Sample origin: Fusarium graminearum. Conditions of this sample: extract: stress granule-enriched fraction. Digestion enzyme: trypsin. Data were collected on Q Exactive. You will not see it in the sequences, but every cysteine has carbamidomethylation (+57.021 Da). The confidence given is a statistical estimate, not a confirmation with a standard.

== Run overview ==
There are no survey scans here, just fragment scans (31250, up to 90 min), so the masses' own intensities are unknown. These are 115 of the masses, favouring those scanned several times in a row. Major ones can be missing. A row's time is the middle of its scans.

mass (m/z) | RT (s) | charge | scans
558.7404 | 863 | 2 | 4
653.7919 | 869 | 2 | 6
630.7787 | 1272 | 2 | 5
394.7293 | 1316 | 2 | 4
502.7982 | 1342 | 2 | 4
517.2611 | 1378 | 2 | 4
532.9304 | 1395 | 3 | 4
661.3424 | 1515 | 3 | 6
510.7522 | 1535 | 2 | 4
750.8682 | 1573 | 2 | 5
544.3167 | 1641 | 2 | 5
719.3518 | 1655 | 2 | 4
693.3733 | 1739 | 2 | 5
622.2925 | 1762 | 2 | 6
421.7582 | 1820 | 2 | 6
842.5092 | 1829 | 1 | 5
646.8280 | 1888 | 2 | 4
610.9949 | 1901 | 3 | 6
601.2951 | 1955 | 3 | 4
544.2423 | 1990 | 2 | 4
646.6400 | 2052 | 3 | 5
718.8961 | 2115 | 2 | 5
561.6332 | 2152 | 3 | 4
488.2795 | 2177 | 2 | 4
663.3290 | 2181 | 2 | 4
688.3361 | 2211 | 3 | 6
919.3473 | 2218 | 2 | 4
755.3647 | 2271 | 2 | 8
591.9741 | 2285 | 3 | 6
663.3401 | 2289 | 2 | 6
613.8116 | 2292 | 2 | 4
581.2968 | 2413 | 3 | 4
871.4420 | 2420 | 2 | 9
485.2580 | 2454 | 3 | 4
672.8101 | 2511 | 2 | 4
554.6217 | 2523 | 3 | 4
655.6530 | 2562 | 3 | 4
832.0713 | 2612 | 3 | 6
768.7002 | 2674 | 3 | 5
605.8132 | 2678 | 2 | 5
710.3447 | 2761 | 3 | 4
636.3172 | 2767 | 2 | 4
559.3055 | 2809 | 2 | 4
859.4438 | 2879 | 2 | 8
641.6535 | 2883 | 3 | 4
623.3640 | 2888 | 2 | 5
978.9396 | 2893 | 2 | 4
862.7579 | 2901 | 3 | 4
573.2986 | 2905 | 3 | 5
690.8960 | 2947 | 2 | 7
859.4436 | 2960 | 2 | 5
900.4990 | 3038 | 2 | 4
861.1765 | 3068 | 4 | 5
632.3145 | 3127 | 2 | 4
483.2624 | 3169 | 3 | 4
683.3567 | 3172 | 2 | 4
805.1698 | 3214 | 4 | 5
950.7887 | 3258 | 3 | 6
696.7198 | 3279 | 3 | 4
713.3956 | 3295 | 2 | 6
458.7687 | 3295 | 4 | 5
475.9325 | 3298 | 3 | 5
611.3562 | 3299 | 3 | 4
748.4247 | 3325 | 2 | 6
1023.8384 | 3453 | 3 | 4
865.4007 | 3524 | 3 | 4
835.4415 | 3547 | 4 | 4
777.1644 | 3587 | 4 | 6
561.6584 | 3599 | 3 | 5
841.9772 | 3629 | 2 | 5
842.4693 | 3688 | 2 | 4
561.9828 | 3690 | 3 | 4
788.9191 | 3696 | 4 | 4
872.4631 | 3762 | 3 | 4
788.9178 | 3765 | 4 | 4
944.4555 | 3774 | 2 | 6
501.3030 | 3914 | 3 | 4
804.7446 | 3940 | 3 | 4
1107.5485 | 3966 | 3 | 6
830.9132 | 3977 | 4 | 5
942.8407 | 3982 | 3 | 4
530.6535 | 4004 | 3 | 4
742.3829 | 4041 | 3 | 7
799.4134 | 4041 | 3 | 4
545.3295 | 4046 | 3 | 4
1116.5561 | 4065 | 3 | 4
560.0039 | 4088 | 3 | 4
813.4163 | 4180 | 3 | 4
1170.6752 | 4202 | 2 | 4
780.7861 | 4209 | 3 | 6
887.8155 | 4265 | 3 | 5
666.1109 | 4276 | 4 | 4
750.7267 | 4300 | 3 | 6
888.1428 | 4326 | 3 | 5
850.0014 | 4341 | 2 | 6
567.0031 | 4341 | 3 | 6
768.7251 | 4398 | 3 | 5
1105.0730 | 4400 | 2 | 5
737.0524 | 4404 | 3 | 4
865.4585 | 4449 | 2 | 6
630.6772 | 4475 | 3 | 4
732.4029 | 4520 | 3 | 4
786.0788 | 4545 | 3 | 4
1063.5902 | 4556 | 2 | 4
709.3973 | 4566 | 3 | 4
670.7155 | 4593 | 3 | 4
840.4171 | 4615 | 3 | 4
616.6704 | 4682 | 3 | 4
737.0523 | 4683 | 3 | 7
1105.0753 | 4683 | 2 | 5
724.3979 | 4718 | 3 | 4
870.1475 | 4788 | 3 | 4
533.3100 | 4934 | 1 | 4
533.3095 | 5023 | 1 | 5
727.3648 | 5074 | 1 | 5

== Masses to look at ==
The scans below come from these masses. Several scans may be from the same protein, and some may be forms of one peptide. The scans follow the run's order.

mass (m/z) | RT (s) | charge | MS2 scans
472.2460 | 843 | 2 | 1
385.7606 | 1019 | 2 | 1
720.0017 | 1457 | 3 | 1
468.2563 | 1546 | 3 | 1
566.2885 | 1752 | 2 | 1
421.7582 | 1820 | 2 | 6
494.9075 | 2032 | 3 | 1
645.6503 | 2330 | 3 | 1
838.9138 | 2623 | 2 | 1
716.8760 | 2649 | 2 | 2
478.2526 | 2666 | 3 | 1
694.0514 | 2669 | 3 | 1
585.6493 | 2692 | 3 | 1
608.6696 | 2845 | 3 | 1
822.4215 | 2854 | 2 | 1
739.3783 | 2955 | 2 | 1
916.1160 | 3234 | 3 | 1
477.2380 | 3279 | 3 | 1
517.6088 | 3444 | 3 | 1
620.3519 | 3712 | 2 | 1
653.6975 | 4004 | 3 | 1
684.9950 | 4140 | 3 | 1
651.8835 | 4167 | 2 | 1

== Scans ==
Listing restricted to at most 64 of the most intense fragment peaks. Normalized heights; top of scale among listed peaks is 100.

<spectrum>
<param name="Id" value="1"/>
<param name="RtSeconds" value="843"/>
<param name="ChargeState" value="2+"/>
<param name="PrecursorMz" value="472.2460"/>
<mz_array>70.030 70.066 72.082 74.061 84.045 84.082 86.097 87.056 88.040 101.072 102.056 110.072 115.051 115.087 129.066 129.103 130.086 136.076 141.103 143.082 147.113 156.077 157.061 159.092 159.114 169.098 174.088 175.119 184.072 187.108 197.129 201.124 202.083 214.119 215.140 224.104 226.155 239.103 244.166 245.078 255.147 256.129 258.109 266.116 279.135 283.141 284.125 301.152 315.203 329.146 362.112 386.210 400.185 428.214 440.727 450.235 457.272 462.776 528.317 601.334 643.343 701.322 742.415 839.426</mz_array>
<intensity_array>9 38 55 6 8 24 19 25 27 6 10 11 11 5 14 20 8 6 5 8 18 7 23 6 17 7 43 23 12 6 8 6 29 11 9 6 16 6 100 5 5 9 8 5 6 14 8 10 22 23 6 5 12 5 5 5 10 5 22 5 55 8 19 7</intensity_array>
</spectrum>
Top candidate: NSVDAAAAPK
Confidence: secure
Identified fragments: 244.166 y2, 72.082 imm(V), 643.343 y7, 174.088 a2, 70.066 imm(P), 202.083 b2, 88.040 imm(D), 87.056 a1, 84.082 imm(K-NH3), 329.146 DAAA internal, 315.203 y3, 528.317 y6, 129.103 y1-H2O, 742.415 y8, 147.113 y1, 159.114 SV-CO internal, 226.155 y2-H2O, 283.141 b3-H2O, 184.072 b2-H2O, 214.119 AAA internal, 301.152 b3, 258.109 DAA internal, 143.082 AA internal, 284.125 b3-NH3, 130.086 y1-NH3, 169.098 AP internal, 187.108 SV internal, 115.087 AA-CO internal, 141.103 AP-CO internal

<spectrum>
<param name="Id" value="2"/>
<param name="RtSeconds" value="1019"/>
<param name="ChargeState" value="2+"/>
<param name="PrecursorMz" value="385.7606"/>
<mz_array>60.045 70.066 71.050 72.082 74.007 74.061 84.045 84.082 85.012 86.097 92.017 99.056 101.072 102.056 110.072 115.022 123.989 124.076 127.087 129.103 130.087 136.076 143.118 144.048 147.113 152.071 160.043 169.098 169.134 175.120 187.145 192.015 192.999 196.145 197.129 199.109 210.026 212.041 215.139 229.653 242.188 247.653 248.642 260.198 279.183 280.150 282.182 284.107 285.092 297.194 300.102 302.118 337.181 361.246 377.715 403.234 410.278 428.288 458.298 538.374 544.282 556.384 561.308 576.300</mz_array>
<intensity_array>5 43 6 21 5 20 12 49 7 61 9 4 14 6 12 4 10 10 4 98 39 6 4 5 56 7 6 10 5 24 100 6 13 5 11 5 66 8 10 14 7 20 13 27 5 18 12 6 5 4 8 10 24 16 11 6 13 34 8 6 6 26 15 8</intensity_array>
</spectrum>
Top candidate: TIKPALK
Confidence: secure
Identified fragments: 187.145 a2, 129.103 y1-H2O, 86.097 imm(L/I), 147.113 y1, 84.082 imm(K-NH3), 70.066 imm(P), 130.087 y1-NH3, 428.288 y4, 260.198 y2, 556.384 y5, 247.653 b5-NH3 2+, 74.061 a1, 410.278 y4-H2O, 282.182 PAL internal, 197.129 b2-H2O, 215.139 b2, 169.098 PA internal, 242.188 y2-H2O, 297.194 KPA internal

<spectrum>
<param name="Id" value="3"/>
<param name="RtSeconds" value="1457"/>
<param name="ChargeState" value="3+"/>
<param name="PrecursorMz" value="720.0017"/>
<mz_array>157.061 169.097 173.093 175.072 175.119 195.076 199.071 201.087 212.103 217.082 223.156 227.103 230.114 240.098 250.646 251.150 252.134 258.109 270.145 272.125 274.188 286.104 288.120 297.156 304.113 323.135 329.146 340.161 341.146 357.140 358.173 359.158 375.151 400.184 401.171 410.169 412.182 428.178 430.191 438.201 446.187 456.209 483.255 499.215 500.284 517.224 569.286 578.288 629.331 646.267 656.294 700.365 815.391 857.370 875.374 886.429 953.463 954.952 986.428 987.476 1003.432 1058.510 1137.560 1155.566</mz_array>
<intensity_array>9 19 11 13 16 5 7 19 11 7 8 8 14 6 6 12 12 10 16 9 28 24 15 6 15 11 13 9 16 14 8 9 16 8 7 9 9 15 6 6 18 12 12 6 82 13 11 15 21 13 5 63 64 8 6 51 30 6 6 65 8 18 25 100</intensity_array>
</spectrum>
Top candidate: SSEAAAEQTQPATADAEPEVR
Confidence: secure
Identified fragments: 1155.566 y11, 500.284 y4, 987.476 y9, 815.391 y7, 700.365 y6, 886.429 y8, 274.188 y2, 1137.560 y11-H2O, 286.104 b3-H2O, 629.331 y5, 169.097 PA internal, 201.087 EA internal, 446.187 b5, 1058.510 y10, 175.119 y1, 341.146 EQT-H2O internal, 375.151 b4, 270.145 PAT internal, 578.288 y11 2+, 288.120 SEA internal, 428.178 b5-H2O, 304.113 b3, 357.140 b4-H2O, 230.114 QT internal, 329.146 AEQ internal, 175.072 b2, 517.224 b6, 646.267 b7, 252.134 PAT-H2O internal, 456.209 PATAD internal, 483.255 y4-NH3, 569.286 y11-H2O 2+, 173.093 AT internal, 212.103 QT-H2O internal, 258.109 EQ internal, 157.061 b2-H2O, 359.158 EQT internal, 272.125 EAA internal, 340.161 QTQ-H2O internal, 400.184 AAEQ internal, 1003.432 b10, 358.173 QTQ internal, 227.103 EP internal, 857.370 b9-H2O, 217.082 SE internal, 199.071 SE-H2O internal, 250.646 y4 2+, 499.215 b6-H2O, 875.374 b9, 297.156 QPA internal, 430.191 AEQT internal, 240.098 EQ-H2O internal

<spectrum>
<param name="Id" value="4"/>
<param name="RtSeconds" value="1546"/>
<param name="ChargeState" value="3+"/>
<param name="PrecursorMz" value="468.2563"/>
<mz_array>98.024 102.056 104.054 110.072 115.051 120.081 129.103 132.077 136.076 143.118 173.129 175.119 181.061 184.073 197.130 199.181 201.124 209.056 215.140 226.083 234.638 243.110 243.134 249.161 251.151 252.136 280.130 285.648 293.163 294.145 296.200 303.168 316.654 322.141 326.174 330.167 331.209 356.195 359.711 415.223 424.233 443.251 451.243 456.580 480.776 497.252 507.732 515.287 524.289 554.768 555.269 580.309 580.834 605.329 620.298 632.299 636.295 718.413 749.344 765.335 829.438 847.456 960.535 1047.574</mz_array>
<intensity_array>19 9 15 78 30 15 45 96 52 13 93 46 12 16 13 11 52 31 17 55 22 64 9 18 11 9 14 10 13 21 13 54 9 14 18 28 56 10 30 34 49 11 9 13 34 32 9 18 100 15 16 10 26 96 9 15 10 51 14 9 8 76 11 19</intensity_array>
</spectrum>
Top candidate: NQISIEIHHGVR
Confidence: secure
Identified fragments: 524.289 y9 2+, 605.329 y5, 173.129 IS-CO internal, 110.072 imm(H), 847.456 y7, 243.110 b2, 331.209 y3, 226.083 b2-NH3, 303.168 y5 2+, 201.124 IS internal, 718.413 y6, 424.233 y7 2+, 175.119 y1, 415.223 y7-H2O 2+, 480.776 y8 2+, 359.711 y6 2+, 330.167 SIE internal, 580.834 y10 2+, 234.638 y4 2+, 1047.574 y9, 515.287 y9-H2O 2+, 215.140 IE-CO internal, 251.151 IH internal, 443.251 ISIE internal, 960.535 y8, 356.195 b3, 243.134 IE internal, 102.056 imm(E), 451.243 y4-NH3, 829.438 y7-H2O

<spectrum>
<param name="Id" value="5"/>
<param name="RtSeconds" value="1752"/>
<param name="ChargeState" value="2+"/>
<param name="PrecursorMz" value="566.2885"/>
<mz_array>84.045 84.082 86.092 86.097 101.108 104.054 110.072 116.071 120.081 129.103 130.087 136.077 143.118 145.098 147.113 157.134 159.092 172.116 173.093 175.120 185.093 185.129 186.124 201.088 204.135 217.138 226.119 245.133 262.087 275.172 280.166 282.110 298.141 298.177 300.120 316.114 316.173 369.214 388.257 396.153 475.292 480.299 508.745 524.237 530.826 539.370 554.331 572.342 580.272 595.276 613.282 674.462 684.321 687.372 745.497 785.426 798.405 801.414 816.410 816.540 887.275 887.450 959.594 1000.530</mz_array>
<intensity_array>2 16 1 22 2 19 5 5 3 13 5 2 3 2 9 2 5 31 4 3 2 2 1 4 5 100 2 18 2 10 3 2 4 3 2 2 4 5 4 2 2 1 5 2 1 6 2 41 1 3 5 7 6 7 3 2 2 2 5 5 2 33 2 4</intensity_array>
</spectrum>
Top candidate: MIAEDPSLAGK
Confidence: secure
Identified fragments: 217.138 a2, 572.342 y6, 887.450 y9, 86.097 imm(L/I), 104.054 imm(M), 245.133 b2, 84.082 imm(K-NH3), 129.103 y1-H2O, 275.172 y3, 147.113 y1, 687.372 y7, 130.087 y1-NH3, 204.135 y2, 816.410 y8, 369.214 PSLA internal, 388.257 y4, 201.088 AE internal, 316.173 b3, 1000.530 y10, 173.093 AE-CO internal, 298.177 PSL internal, 280.166 PSL-H2O internal, 282.110 DPS-H2O internal, 157.134 IA-CO internal, 554.331 y6-H2O, 316.114 AED internal, 84.045 imm(E-H2O), 798.405 y8-H2O, 185.129 IA internal, 185.093 PS internal, 475.292 y5, 300.120 DPS internal, 101.108 imm(K), 186.124 y2-H2O

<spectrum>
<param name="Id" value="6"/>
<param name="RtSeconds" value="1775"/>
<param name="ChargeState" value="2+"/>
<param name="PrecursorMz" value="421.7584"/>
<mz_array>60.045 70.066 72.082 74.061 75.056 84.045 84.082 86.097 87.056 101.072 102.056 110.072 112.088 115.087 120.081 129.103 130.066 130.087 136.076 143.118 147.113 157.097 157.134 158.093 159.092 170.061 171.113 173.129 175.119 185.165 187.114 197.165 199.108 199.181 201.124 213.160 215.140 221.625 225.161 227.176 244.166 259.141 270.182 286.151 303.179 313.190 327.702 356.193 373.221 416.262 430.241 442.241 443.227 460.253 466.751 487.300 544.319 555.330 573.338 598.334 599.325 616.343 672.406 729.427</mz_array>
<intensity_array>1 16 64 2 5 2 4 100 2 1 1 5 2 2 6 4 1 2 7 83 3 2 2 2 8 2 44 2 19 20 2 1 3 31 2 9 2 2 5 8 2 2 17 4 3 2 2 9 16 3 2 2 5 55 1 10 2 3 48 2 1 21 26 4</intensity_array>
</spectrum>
Top candidate: GIVLSPTR
Confidence: probable
Identified fragments: 86.097 imm(L/I), 143.118 a2, 72.082 imm(V), 460.253 y4, 573.338 y5, 171.113 b2, 672.406 y6, 185.165 IV-CO internal, 175.119 y1, 270.182 b3, 70.066 imm(P), 373.221 y3, 356.193 y3-NH3, 213.160 IV internal, 443.227 y4-NH3, 199.108 PT internal, 555.330 y5-H2O, 201.124 LS internal, 173.129 LS-CO internal, 221.625 y4-H2O 2+, 112.088 imm(R-NH3), 327.702 y6-H2O 2+, 158.093 y1-NH3, 259.141 y2-NH3, 74.061 imm(T), 442.241 y4-H2O, 60.045 imm(S)

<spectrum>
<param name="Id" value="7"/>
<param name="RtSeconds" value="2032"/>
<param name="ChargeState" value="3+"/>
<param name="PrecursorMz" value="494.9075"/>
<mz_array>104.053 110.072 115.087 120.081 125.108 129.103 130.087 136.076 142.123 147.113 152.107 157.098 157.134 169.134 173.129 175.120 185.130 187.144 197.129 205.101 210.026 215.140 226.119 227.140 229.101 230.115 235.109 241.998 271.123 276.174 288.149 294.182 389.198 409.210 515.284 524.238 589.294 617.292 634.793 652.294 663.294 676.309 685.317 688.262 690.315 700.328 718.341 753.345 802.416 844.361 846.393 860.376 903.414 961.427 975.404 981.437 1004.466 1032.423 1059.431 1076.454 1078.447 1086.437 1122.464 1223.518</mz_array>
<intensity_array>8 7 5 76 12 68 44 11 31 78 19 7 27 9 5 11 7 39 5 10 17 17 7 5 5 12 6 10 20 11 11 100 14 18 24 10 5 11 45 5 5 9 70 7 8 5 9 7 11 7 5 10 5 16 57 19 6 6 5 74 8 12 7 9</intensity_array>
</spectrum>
Top candidate: LTMRPMTQDDFK
Confidence: secure
Identified fragments: 294.182 y2, 147.113 y1, 120.081 imm(F), 685.317 y11 2+, 129.103 y1-H2O, 634.793 y10 2+, 130.087 y1-NH3, 187.144 a2, 981.437 y8, 409.210 y3, 215.140 b2, 389.198 TMR internal, 230.115 TQ internal, 276.174 y2-H2O, 288.149 MR internal, 524.238 y4, 676.309 y11-H2O 2+, 104.053 imm(M), 753.345 y6, 688.262 PMTQDD internal, 197.129 b2-H2O, 652.294 y5, 229.101 PM internal

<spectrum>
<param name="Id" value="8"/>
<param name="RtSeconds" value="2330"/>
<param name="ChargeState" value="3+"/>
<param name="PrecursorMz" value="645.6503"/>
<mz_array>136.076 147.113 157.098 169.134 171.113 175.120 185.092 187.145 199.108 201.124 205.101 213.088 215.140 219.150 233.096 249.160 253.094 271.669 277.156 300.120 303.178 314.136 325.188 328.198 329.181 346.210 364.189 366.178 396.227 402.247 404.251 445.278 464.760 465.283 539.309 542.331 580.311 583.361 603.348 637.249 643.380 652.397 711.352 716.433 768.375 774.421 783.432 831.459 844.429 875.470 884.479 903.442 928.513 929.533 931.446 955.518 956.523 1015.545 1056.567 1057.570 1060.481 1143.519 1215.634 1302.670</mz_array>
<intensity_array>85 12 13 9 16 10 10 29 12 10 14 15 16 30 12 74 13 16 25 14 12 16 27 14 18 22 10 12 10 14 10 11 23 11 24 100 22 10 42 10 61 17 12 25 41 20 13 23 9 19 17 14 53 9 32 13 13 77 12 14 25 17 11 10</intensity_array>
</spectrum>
Top candidate: TIIHDMGYETMTPVQAK
Confidence: secure
Identified fragments: 542.331 y5, 136.076 imm(Y), 643.380 y6, 768.375 b7, 931.446 b8, 187.145 a2, 325.188 PVQ internal, 1060.481 b9, 580.311 b5, 346.210 y3, 774.421 y7, 875.470 y8, 329.181 y3-NH3, 1143.519 b10-H2O, 171.113 TP-CO internal, 215.140 b2, 271.669 y5 2+, 328.198 y3-H2O, 205.101 TM-CO internal, 903.442 a8, 253.094 HD internal, 711.352 b6, 366.178 IHD internal, 199.108 TP internal, 233.096 TM internal, 147.113 y1, 445.278 y4, 465.283 b4, 396.227 PVQA internal, 201.124 y2-NH3
Looks chimeric with: YISPDIGAASGLK (2+), giving 277.156 b2, 364.189 b3, 404.251 y4, 603.348 y7, 716.433 y8, 831.459 y9, 928.513 y10, 1015.545 y11

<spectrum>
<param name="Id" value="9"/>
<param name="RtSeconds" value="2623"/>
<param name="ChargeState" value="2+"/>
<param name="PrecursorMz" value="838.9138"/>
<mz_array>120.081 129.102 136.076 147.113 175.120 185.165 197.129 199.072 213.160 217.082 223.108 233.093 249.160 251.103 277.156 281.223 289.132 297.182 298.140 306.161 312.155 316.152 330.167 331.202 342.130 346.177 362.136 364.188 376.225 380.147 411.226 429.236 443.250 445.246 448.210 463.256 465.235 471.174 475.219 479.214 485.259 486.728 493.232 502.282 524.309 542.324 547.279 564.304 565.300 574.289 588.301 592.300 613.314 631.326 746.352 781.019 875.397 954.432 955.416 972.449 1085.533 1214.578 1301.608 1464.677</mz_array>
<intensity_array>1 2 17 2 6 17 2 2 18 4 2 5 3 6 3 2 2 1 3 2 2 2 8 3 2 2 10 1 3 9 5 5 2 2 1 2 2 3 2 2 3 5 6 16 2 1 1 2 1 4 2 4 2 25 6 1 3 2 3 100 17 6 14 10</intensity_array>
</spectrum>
Top candidate: VLYSELPEDEPVMR
Confidence: secure
Identified fragments: 972.449 y8, 631.326 y5, 213.160 b2, 1085.533 y9, 136.076 imm(Y), 185.165 a2, 502.282 y4, 1301.608 y11, 1464.677 y12, 362.136 YSE-H2O internal, 380.147 YSE internal, 330.167 SEL internal, 493.232 LYSE internal, 1214.578 y10, 251.103 YS internal, 746.352 y6, 175.120 y1, 486.728 y8 2+, 233.093 YS-H2O internal, 574.289 b5-H2O, 592.300 b5, 217.082 SE internal, 376.225 b3, 875.397 y7, 471.174 PEDE internal, 485.259 y4-NH3, 277.156 LY internal, 955.416 y8-NH3, 249.160 LY-CO internal, 346.177 LYS-H2O internal, 564.304 a5, 199.072 SE-H2O internal, 463.256 b4, 342.130 PED internal, 613.314 y5-H2O, 445.246 b4-H2O, 954.432 y8-H2O, 312.155 SEL-H2O internal, 197.129 PV internal, 223.108 YS-CO internal, 289.132 y2-NH3, 306.161 y2, 364.188 LYS internal

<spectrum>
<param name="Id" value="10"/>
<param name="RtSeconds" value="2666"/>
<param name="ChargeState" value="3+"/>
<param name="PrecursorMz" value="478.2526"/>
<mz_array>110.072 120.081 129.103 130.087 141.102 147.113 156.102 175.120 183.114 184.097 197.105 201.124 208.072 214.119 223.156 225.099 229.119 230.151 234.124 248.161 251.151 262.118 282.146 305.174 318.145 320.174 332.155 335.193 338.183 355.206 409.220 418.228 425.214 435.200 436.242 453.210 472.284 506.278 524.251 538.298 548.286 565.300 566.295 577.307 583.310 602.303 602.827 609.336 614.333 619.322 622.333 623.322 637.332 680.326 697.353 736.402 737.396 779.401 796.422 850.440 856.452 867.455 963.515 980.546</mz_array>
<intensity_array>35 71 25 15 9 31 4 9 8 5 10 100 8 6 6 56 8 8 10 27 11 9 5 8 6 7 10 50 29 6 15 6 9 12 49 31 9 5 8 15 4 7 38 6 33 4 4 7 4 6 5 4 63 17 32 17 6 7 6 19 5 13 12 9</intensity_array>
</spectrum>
Top candidate: DLSHLAVNFTSTK
Confidence: secure
Identified fragments: 201.124 a2, 120.081 imm(F), 637.332 b6, 225.099 SH internal, 335.193 y3, 436.242 y4, 566.295 b5, 110.072 imm(H), 583.310 y5, 697.353 y6, 147.113 y1, 453.210 b4, 338.183 LSH internal, 248.161 y2, 129.103 y1-H2O, 850.440 b8, 680.326 y6-NH3, 736.402 b7, 538.298 a5, 409.220 SHLA internal, 130.087 y1-NH3, 867.455 y8, 963.515 y9-NH3, 435.200 b4-H2O, 251.151 HL internal, 197.105 SH-CO internal, 234.124 NF-CO internal, 262.118 NF internal, 425.214 a4, 980.546 y9, 229.119 b2, 230.151 y2-H2O, 320.174 LSH-H2O internal, 609.336 a6, 779.401 y7-NH3, 565.300 y5-H2O, 214.119 VN internal, 619.322 b6-H2O, 223.156 HL-CO internal, 418.228 y4-H2O, 796.422 y7, 602.827 y11 2+, 548.286 b5-H2O

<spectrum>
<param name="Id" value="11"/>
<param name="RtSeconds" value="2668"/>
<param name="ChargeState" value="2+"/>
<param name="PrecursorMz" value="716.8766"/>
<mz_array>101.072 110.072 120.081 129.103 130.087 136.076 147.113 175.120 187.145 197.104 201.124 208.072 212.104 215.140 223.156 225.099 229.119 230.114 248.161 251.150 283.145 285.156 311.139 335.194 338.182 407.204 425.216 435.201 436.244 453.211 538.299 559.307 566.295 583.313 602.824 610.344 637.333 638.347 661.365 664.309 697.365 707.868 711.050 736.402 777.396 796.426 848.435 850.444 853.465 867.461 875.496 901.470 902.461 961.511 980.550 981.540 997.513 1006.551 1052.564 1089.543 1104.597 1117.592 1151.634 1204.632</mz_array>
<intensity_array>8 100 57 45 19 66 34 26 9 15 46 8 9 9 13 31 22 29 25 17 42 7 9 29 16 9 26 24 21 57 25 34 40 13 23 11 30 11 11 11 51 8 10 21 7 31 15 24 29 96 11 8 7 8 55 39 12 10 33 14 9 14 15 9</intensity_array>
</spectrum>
The same neutral mass as scan 10, in a different charge state and at about the same time. The peaks in common include that scan's y2, y3, y4, y5, y7, y8, y9 and y11 2+.
Top candidate: DLSHLAVNFTSTK
Confidence: secure
Identified fragments: 110.072 imm(H), 867.461 y8, 120.081 imm(F), 453.211 b4, 980.550 y9, 201.124 a2, 129.103 y1-H2O, 566.295 b5, 559.307 y10 2+, 147.113 y1, 796.426 y7, 225.099 SH internal, 637.333 b6, 335.194 y3, 425.216 a4, 248.161 y2, 538.299 a5, 435.201 b4-H2O, 850.444 b8, 602.824 y11 2+, 229.119 b2, 736.402 b7, 436.244 y4, 130.087 y1-NH3, 251.150 HL internal, 338.182 LSH internal, 197.104 SH-CO internal, 1117.592 y10, 583.313 y5, 223.156 HL-CO internal, 997.513 b9, 1204.632 y11, 707.868 precursor-H2O 2+, 285.156 AVN internal

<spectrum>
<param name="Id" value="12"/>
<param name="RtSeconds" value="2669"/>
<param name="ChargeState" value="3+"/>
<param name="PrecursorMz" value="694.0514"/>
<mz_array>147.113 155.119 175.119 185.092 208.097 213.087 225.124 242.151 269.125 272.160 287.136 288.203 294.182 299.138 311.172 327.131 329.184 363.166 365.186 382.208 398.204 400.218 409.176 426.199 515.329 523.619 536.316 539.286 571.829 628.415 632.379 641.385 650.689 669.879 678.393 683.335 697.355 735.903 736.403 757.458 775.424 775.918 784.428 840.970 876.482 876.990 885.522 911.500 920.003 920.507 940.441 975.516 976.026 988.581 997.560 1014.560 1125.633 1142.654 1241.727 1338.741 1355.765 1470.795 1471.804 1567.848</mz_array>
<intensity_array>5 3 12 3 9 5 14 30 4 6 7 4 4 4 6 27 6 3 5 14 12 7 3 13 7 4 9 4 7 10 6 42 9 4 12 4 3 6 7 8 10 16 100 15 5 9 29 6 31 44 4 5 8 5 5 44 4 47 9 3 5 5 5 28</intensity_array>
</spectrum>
Top candidate: IQSALPDNVKEQELNLIR
Confidence: secure
Identified fragments: 784.428 y13 2+, 1142.654 y9, 1014.560 y8, 920.507 y16 2+ 13C, 920.003 y16 2+, 242.151 b2, 885.522 y7, 1567.848 y13, 327.131 PDN internal, 775.918 y13-NH3 2+, 840.970 y14 2+, 382.208 b4-H2O, 225.124 b2-NH3, 426.199 PDNV internal, 175.119 y1, 678.393 y11 2+, 628.415 y5, 775.424 y13-H2O 2+, 876.990 y15 2+ 13C, 1241.727 y10, 757.458 y6, 976.026 y17-NH3 2+ 13C, 515.329 y4, 571.829 y9 2+, 400.218 b4, 287.136 QSA internal, 736.403 y12 2+ 13C, 911.500 y16-NH3 2+, 311.172 b3-H2O, 735.903 y12 2+, 272.160 SAL internal, 329.184 b3, 213.087 PD internal, 1355.765 y11, 975.516 y17-NH3 2+, 1471.804 y12 13C, 876.482 y15 2+, 1470.795 y12, 683.335 PDNVKE internal, 1125.633 y9-NH3, 288.203 y2, 269.125 QSA-H2O internal, 669.879 y11-NH3 2+, 1338.741 y11-NH3, 185.092 PD-CO internal

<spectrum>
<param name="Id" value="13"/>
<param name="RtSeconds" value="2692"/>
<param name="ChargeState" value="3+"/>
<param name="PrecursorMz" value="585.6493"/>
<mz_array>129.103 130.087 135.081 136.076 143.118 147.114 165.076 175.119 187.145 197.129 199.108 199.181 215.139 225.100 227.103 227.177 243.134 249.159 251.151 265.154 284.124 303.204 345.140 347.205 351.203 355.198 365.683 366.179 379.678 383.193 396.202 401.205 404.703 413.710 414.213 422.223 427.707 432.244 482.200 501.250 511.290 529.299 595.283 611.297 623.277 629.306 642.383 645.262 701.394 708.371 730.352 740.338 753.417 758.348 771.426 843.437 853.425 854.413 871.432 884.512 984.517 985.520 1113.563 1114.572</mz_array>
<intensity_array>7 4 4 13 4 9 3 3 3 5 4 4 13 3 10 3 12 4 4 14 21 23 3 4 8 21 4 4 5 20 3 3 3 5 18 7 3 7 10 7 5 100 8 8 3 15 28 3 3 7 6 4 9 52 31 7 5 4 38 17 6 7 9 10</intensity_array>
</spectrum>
Top candidate: YIHSQELLEIPEGVK
Confidence: secure
Identified fragments: 529.299 y5, 758.348 b6, 871.432 b7, 771.426 y7, 642.383 y6, 303.204 y3, 284.124 PEG internal, 383.193 PEGV internal, 414.213 b3, 884.512 y8, 629.306 b5, 265.154 y5 2+, 136.076 imm(Y), 215.139 EL-CO internal, 243.134 EL internal, 227.103 PE internal, 482.200 HSQE internal, 1114.572 b9 13C, 147.114 y1, 1113.563 b9, 753.417 y7-H2O, 611.297 b5-H2O, 129.103 y1-H2O, 843.437 a7, 501.250 b4, 985.520 b8 13C, 432.244 y4, 984.517 b8, 730.352 a6, 511.290 y5-H2O, 853.425 b7-H2O, 379.678 b6 2+, 740.338 b6-H2O, 199.108 PE-CO internal, 130.087 y1-NH3, 249.159 a2, 854.413 b7-NH3, 199.181 LL-CO internal, 251.151 IH internal, 396.202 b3-H2O, 345.140 SQE internal, 225.100 HS internal, 427.707 b7-NH3 2+, 227.177 LL internal

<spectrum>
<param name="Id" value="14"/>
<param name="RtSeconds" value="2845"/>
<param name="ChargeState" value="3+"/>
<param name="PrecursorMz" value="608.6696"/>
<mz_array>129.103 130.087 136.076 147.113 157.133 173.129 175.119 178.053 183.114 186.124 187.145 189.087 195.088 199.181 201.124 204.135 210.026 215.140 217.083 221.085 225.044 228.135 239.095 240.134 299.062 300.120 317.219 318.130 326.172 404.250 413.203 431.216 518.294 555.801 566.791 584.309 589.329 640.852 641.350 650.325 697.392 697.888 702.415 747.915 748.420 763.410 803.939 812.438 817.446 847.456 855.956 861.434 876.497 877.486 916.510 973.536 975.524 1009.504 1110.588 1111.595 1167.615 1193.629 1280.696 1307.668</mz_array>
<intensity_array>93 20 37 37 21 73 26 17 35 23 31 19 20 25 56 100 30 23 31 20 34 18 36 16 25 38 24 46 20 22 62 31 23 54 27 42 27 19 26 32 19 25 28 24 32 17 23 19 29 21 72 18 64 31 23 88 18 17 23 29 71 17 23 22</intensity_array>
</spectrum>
Top candidate: ISETLIGHGVDLANSIGK
Confidence: secure
Identified fragments: 204.135 y2, 129.103 y1-H2O, 973.536 y10, 173.129 a2, 855.956 y17 2+, 1167.615 y12, 413.203 b4-H2O, 201.124 b2, 555.801 y11 2+, 318.130 SET internal, 584.309 y12 2+, 300.120 SET-H2O internal, 147.113 y1, 183.114 b2-H2O, 748.420 y15 2+ 13C, 217.083 SE internal, 431.216 b4, 187.145 TL-CO internal, 1111.595 y11 13C, 817.446 y8, 702.415 y7, 589.329 y6, 641.350 y13 2+ 13C, 697.888 y14 2+ 13C, 317.219 y3, 747.915 y15 2+, 1280.696 y13, 916.510 y9, 215.140 TL internal, 186.124 y2-H2O, 1110.588 y11, 518.294 y5, 404.250 y4, 195.088 GH internal, 130.087 y1-NH3, 640.852 y13 2+, 812.438 y16 2+, 189.087 SE-CO internal, 697.392 y14 2+

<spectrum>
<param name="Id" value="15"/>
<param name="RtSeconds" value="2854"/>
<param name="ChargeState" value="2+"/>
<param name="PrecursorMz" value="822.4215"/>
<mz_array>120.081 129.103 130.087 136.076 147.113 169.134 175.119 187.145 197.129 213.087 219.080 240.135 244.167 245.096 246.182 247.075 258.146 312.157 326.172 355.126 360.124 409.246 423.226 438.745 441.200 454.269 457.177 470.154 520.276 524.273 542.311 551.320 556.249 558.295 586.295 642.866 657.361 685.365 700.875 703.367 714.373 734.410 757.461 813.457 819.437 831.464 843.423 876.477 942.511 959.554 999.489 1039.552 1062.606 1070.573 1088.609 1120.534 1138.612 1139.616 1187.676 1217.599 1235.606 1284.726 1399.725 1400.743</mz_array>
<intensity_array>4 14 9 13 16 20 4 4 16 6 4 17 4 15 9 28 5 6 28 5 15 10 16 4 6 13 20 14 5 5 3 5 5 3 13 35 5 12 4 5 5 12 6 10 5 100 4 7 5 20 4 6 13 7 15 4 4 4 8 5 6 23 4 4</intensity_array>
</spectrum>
Top candidate: [Acetyl]-AMDPVEKPPLDYVK
Confidence: secure
Identified fragments: 831.464 y7, 642.866 y11 2+, 326.172 PVE internal, 247.075 MD internal, 1284.726 y11, 457.177 b4, 169.134 PV-CO internal, 959.554 y8, 240.135 EK-H2O internal, 147.113 y1, 423.226 PPLD internal, 197.129 PV internal, 360.124 b3, 1088.609 y9, 245.096 b2, 129.103 y1-H2O, 454.269 PVEK internal, 136.076 imm(Y), 734.410 y6, 813.457 y7-H2O, 409.246 y3, 130.087 y1-NH3, 246.182 y2, 1187.676 y10, 312.157 DPV internal, 1235.606 b11, 441.200 DPVE internal, 213.087 DP internal, 1217.599 b11-H2O, 258.146 EK internal, 556.249 b5, 524.273 y4, 551.320 PVEKP internal, 219.080 MD-CO internal

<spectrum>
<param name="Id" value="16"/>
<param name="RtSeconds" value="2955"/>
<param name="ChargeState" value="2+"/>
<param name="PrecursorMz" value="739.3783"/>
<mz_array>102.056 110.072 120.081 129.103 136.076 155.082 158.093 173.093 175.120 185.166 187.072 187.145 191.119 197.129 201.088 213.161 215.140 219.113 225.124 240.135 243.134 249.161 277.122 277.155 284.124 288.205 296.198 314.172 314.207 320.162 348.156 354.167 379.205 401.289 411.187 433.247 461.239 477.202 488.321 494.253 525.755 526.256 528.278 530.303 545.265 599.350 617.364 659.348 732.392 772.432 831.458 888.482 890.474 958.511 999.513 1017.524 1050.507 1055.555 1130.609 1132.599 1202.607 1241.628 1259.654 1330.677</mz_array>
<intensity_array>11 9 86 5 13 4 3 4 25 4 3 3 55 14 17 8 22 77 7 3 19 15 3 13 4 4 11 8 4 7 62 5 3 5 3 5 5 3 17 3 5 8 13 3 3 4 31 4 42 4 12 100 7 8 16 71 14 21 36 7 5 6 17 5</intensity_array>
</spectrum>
Top candidate: FAELEGVDESLIR
Confidence: secure
Identified fragments: 888.482 y8, 120.081 imm(F), 219.113 b2, 1017.524 y9, 348.156 b3, 191.119 a2, 732.392 y6, 1130.609 y10, 617.364 y5, 175.120 y1, 215.140 EL-CO internal, 243.134 EL internal, 1259.654 y11, 488.321 y4, 201.088 AE internal, 999.513 y9-H2O, 831.458 y7, 296.198 SLI-H2O internal, 102.056 imm(E), 314.172 AEL internal, 320.162 a3, 225.124 EL-H2O internal, 461.239 b4, 433.247 a4, 401.289 y3, 288.205 y2, 173.093 AE-CO internal, 599.350 y5-H2O, 314.207 SLI internal, 187.072 EG internal, 158.093 y1-NH3

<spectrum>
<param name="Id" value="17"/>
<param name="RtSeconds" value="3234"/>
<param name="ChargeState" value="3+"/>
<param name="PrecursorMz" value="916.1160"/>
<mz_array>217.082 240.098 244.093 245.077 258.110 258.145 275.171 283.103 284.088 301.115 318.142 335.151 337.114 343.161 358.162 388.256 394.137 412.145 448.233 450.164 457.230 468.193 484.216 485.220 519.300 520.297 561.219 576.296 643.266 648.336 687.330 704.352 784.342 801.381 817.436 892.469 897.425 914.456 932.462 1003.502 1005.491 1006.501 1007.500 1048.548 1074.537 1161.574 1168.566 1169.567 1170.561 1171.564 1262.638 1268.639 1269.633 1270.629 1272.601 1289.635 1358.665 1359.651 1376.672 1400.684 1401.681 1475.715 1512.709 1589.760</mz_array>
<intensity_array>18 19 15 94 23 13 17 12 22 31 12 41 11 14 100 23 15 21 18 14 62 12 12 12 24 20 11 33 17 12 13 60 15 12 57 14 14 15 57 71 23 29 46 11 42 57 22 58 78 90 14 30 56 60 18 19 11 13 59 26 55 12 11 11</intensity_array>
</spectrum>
Top candidate: DELVLSGNSLENVSQSAADIQQICR
Confidence: secure
Identified fragments: 358.162 b3, 245.077 b2, 1003.502 y8, 457.230 b4, 704.352 y5, 1376.672 y12, 1161.574 y10, 932.462 y7, 817.436 y6, 1074.537 y9, 335.151 y2, 576.296 y4, 258.110 AAD internal, 1289.635 y11, 1272.601 y11-NH3, 217.082 a2, 448.233 y3, 244.093 EN internal, 914.456 y7-H2O, 343.161 ENV internal, 897.425 b9-H2O, 258.145 LSG internal, 1359.651 y12-NH3, 687.330 y5-NH3, 1475.715 y13, 1589.760 y14, 1358.665 y12-H2O

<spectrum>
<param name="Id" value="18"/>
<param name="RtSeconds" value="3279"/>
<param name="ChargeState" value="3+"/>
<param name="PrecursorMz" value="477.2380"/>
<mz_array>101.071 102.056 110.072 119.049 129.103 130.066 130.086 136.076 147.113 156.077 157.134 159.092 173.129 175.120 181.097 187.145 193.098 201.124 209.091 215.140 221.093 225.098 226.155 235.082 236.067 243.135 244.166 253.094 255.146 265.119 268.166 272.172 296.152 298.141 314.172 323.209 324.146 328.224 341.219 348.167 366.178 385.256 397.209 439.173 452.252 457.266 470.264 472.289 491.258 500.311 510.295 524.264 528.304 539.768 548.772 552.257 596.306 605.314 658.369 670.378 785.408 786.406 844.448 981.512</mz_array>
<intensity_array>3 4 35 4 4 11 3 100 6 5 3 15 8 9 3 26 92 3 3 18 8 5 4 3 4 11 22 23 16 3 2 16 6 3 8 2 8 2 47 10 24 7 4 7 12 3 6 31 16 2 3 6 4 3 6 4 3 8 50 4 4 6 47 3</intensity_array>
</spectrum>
Top candidate: GYLDHWWSLPR
Confidence: secure
Identified fragments: 136.076 imm(Y), 193.098 a2, 658.369 y5, 844.448 y6, 110.072 imm(H), 472.289 y4, 366.178 LDH internal, 253.094 DH internal, 255.146 y2-NH3, 491.258 y7 2+, 272.172 y2, 159.092 imm(W), 175.120 y1, 221.093 b2, 605.314 y9 2+, 173.129 SL-CO internal, 324.146 HW internal, 439.173 DHW internal, 385.256 y3, 296.152 HW-CO internal, 548.772 y8 2+, 225.098 DH-CO internal, 552.257 LDHW internal, 201.124 SL internal, 981.512 y7, 539.768 y8-H2O 2+, 596.306 y9-H2O 2+
Looks chimeric with: TLLEAIDSIEPPK (3+), giving 147.113 y1, 215.140 b2, 244.166 y2, 328.224 b3, 341.219 y3, 457.266 b4, 470.264 y4, 528.304 b5, 670.378 y6, 785.408 y7

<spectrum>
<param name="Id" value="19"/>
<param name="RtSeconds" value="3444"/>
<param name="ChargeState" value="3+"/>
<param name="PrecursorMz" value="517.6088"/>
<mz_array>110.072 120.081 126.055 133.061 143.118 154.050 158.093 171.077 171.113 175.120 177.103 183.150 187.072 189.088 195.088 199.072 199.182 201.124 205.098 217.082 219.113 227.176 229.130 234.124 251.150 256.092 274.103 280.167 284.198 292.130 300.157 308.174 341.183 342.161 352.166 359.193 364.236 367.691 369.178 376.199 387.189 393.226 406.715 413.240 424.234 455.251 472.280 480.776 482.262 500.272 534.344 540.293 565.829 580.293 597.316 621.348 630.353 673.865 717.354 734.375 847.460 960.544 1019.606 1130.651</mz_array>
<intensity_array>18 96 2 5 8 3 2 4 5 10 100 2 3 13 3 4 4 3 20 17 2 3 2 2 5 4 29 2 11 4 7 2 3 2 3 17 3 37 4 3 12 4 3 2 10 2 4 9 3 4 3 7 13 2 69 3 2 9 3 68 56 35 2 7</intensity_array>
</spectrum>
Top candidate: GFSEGIILHGFFAR
Confidence: secure
Identified fragments: 177.103 a2, 120.081 imm(F), 597.316 y5, 734.375 y6, 847.460 y7, 367.691 y6 2+, 960.544 y8, 274.103 SEG internal, 205.098 b2, 110.072 imm(H), 217.082 SE internal, 565.829 y10 2+, 189.088 SE-CO internal, 387.189 SEGI internal, 284.198 GII internal, 424.234 y7 2+, 175.120 y1, 480.776 y8 2+, 673.865 y12 2+, 143.118 GI-CO internal, 1130.651 y10, 300.157 EGI internal, 540.293 y4, 171.113 GI internal, 251.150 LH internal, 393.226 y3, 256.092 SEG-H2O internal, 199.182 II-CO internal, 292.130 b3, 199.072 SE-H2O internal, 717.354 y6-NH3, 621.348 y11-H2O 2+, 364.236 ILH internal, 195.088 HG internal, 227.176 II internal, 376.199 y3-NH3, 352.166 GFF internal, 187.072 EG internal, 413.240 EGII internal, 580.293 y5-NH3, 308.174 LHG internal, 158.093 y1-NH3, 219.113 FA internal, 630.353 y11 2+, 229.130 y2-NH3

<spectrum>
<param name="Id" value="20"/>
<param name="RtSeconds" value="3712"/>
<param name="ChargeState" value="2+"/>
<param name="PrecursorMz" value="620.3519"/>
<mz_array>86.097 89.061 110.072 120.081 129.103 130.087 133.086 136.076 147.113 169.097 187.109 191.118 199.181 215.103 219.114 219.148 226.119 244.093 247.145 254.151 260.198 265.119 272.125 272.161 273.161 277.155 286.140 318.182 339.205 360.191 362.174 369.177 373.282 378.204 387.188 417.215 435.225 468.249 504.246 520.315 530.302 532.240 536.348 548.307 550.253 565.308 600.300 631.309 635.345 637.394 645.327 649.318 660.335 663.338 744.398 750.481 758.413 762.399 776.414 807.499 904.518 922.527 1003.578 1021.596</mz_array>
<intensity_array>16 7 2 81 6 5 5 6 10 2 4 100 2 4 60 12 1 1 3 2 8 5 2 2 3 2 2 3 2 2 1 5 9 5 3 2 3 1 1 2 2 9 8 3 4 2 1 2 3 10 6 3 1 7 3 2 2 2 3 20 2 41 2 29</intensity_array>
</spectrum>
Top candidate: AFVDGLTYLLK
Confidence: secure
Identified fragments: 191.118 a2, 120.081 imm(F), 219.114 b2, 922.527 y8, 1021.596 y9, 807.499 y7, 86.097 imm(L/I), 637.394 y5, 147.113 y1, 373.282 y3, 536.348 y4, 260.198 y2, 136.076 imm(Y), 129.103 y1-H2O, 378.204 LTY internal, 265.119 TY internal, 130.087 y1-NH3, 215.103 VD internal, 187.109 VD-CO internal, 387.188 DGLT internal, 435.225 GLTY internal, 247.145 FV internal, 318.182 b3, 750.481 y6, 277.155 YL internal, 272.125 VDG internal, 286.140 DGL internal, 1003.578 y9-H2O, 904.518 y8-H2O, 272.161 GLT internal, 360.191 LTY-H2O internal, 254.151 GLT-H2O internal, 362.174 FVD internal

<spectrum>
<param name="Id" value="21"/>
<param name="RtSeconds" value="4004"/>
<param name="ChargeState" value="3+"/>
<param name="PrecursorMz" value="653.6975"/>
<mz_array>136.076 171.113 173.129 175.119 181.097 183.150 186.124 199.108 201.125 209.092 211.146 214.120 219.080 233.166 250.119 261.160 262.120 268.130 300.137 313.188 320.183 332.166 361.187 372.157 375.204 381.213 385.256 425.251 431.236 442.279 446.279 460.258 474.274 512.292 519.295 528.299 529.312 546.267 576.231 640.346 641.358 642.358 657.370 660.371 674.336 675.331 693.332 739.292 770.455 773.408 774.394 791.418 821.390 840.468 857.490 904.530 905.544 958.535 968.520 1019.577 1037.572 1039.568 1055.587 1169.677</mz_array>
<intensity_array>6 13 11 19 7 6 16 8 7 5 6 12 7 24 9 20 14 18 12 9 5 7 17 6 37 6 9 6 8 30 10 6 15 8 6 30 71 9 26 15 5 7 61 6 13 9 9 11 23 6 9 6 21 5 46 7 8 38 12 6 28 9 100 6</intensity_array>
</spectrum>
Top candidate: IFNVVSMLPTSLQSGPIR
Confidence: secure
Identified fragments: 1055.587 y10, 529.312 y5, 657.370 y6, 857.490 y8, 958.535 y9, 375.204 b3, 528.299 y10 2+, 442.279 y4, 1037.572 y10-H2O, 233.166 a2, 770.455 y7, 261.160 b2, 175.119 y1, 361.187 FNV internal, 186.124 NV-CO internal, 474.274 b4, 640.346 y6-NH3, 262.120 FN internal, 171.113 PT-CO internal, 214.120 NV internal, 173.129 SL-CO internal, 446.279 a4, 313.188 NVV internal, 774.394 b7-NH3, 385.256 y3, 199.108 PT internal, 431.236 VSML internal, 332.166 SML internal, 642.358 b6-H2O, 181.097 PT-H2O internal, 201.125 SL internal, 219.080 SM internal, 460.258 FNVV internal, 660.371 b6, 425.251 y4-NH3, 211.146 LP internal, 791.418 b7, 183.150 LP-CO internal, 519.295 y10-H2O 2+, 773.408 b7-H2O, 641.358 y12-H2O 2+, 840.468 y8-NH3, 320.183 y6-H2O 2+

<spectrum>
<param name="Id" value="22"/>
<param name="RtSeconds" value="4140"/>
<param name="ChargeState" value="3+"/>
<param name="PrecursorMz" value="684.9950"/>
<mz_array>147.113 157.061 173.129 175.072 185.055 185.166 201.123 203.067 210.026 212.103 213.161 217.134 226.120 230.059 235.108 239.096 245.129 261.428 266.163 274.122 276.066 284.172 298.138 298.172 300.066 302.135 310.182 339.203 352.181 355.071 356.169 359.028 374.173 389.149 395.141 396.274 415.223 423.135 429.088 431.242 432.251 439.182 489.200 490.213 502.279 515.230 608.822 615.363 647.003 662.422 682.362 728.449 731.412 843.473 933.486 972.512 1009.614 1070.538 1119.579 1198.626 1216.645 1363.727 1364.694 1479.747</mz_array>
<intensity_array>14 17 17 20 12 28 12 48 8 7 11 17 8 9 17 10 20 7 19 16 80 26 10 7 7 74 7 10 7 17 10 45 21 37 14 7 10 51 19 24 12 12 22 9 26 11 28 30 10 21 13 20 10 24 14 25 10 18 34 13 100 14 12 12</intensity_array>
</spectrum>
Top candidate: no peptide assigned

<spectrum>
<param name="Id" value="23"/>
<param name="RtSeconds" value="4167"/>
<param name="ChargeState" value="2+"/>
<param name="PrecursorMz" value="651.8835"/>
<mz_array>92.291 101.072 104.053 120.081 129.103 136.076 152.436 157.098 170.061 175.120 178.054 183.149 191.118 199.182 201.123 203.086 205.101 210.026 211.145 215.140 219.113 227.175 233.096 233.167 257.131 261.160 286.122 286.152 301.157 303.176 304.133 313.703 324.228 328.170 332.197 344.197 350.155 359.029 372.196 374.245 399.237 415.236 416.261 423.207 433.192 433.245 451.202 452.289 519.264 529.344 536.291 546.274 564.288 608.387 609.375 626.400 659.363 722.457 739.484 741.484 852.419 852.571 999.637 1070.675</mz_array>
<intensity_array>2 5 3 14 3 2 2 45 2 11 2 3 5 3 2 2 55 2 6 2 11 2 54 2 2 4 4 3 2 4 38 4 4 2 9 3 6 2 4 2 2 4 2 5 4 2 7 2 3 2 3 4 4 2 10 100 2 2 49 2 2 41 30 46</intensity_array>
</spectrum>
Top candidate: TMAFLLPLLQR
Confidence: secure
Identified fragments: 626.400 y5, 205.101 a2, 233.096 b2, 739.484 y6, 1070.675 y9, 852.571 y7, 304.133 b3, 999.637 y8, 120.081 imm(F), 175.120 y1, 219.113 AF internal, 609.375 y5-NH3, 332.197 AFL internal, 451.202 b4, 211.145 LP internal, 350.155 MAF internal, 191.118 AF-CO internal, 423.207 a4, 101.072 imm(Q), 261.160 FL internal, 433.192 b4-H2O, 313.703 y5 2+, 546.274 b5-H2O, 286.122 b3-H2O, 564.288 b5, 324.228 LLP internal, 303.176 y2, 104.053 imm(M), 286.152 y2-NH3, 183.149 LP-CO internal, 536.291 a5, 199.182 LL-CO internal, 203.086 MA internal, 722.457 y6-NH3, 233.167 FL-CO internal, 399.237 y3-NH3, 227.175 LL internal, 452.289 PLLQ internal, 659.363 b6-H2O, 374.245 FLL internal, 416.261 y3, 529.344 y4

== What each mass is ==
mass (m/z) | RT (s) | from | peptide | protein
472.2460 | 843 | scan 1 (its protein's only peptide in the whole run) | NSVDAAAAPK | Uncharacterized protein (A0A4U9F2C7) (rests on one peptide)
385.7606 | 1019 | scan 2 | TIKPALK | ATP-dependent RNA helicase (A0A4E9DTW5)
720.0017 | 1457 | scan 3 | SSEAAAEQTQPATADAEPEVR | ATP-dependent RNA helicase (A0A4E9DTW5)
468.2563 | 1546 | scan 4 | NQISIEIHHGVR | Large ribosomal subunit protein uL6 alpha-beta domain-containing protein (A0A2H3FXB5)
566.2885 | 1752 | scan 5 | MIAEDPSLAGK | ATP-dependent RNA helicase (A0A4E9DTW5)
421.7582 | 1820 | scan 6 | GIVLSPTR | ATP-dependent RNA helicase (A0A4E9DTW5)
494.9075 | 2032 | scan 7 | LTMRPMTQDDFK | N-acetyltransferase domain-containing protein (A0A2H3FUM6)
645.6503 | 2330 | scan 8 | TIIHDMGYETMTPVQAK | ATP-dependent RNA helicase (A0A4E9DTW5)
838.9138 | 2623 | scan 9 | VLYSELPEDEPVMR | ATP-dependent RNA helicase (A0A4E9DTW5)
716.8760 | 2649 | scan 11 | DLSHLAVNFTSTK | Large ribosomal subunit protein uL6 alpha-beta domain-containing protein (A0A2H3FXB5)
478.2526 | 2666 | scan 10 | DLSHLAVNFTSTK | Large ribosomal subunit protein uL6 alpha-beta domain-containing protein (A0A2H3FXB5)
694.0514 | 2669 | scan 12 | IQSALPDNVKEQELNLIR | ATP-dependent RNA helicase (A0A4E9DTW5)
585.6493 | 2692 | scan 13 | YIHSQELLEIPEGVK | Large ribosomal subunit protein uL6 alpha-beta domain-containing protein (A0A2H3FXB5)
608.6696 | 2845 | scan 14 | ISETLIGHGVDLANSIGK | ATP-dependent RNA helicase (A0A4E9DTW5)
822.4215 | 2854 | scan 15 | [Acetyl]-AMDPVEKPPLDYVK | N-acetyltransferase domain-containing protein (A0A2H3FUM6)
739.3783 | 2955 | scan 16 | FAELEGVDESLIR | ATP-dependent RNA helicase (A0A4E9DTW5)
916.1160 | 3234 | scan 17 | DELVLSGNSLENVSQSAADIQQICR | Large ribosomal subunit protein uL6 alpha-beta domain-containing protein (A0A2H3FXB5)
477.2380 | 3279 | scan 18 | GYLDHWWSLPR | N-acetyltransferase domain-containing protein (A0A2H3FUM6)
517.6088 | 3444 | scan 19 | GFSEGIILHGFFAR | N-acetyltransferase domain-containing protein (A0A2H3FUM6)
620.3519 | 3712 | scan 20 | AFVDGLTYLLK | ATP-dependent RNA helicase (A0A4E9DTW5)
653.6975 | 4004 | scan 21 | IFNVVSMLPTSLQSGPIR | ATP-dependent RNA helicase (A0A4E9DTW5)
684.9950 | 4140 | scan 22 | unassigned | -
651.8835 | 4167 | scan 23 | TMAFLLPLLQR | ATP-dependent RNA helicase (A0A4E9DTW5)

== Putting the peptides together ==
- Scans 2, 3, 5, 6, 8, 9, 12, 14, 16, 20, 21 and 23: 12 peptides of ATP-dependent RNA helicase (FUG_LOCUS89374, A0A4E9DTW5, Gibberella zeae). These scans cover residues 25-42, 106-119, 158-168, 182-199, 256-273, 384-441, 456-477 and 490-497 of its 998 residues.
- Scans 4, 10, 11, 13 and 17: 4 peptides of Large ribosomal subunit protein uL6 alpha-beta domain-containing protein (FUG_LOCUS257726, A0A2H3FXB5, Gibberella zeae). These scans cover residues 60-74, 94-106, 108-119 and 201-225 of its 250 residues.
- Scans 7, 15, 18 and 19: 4 peptides of N-acetyltransferase domain-containing protein (FUG_LOCUS289744, A0A2H3FUM6, Gibberella zeae). These scans cover residues 2-15, 39-50, 143-153 and 209-222 of its 230 residues.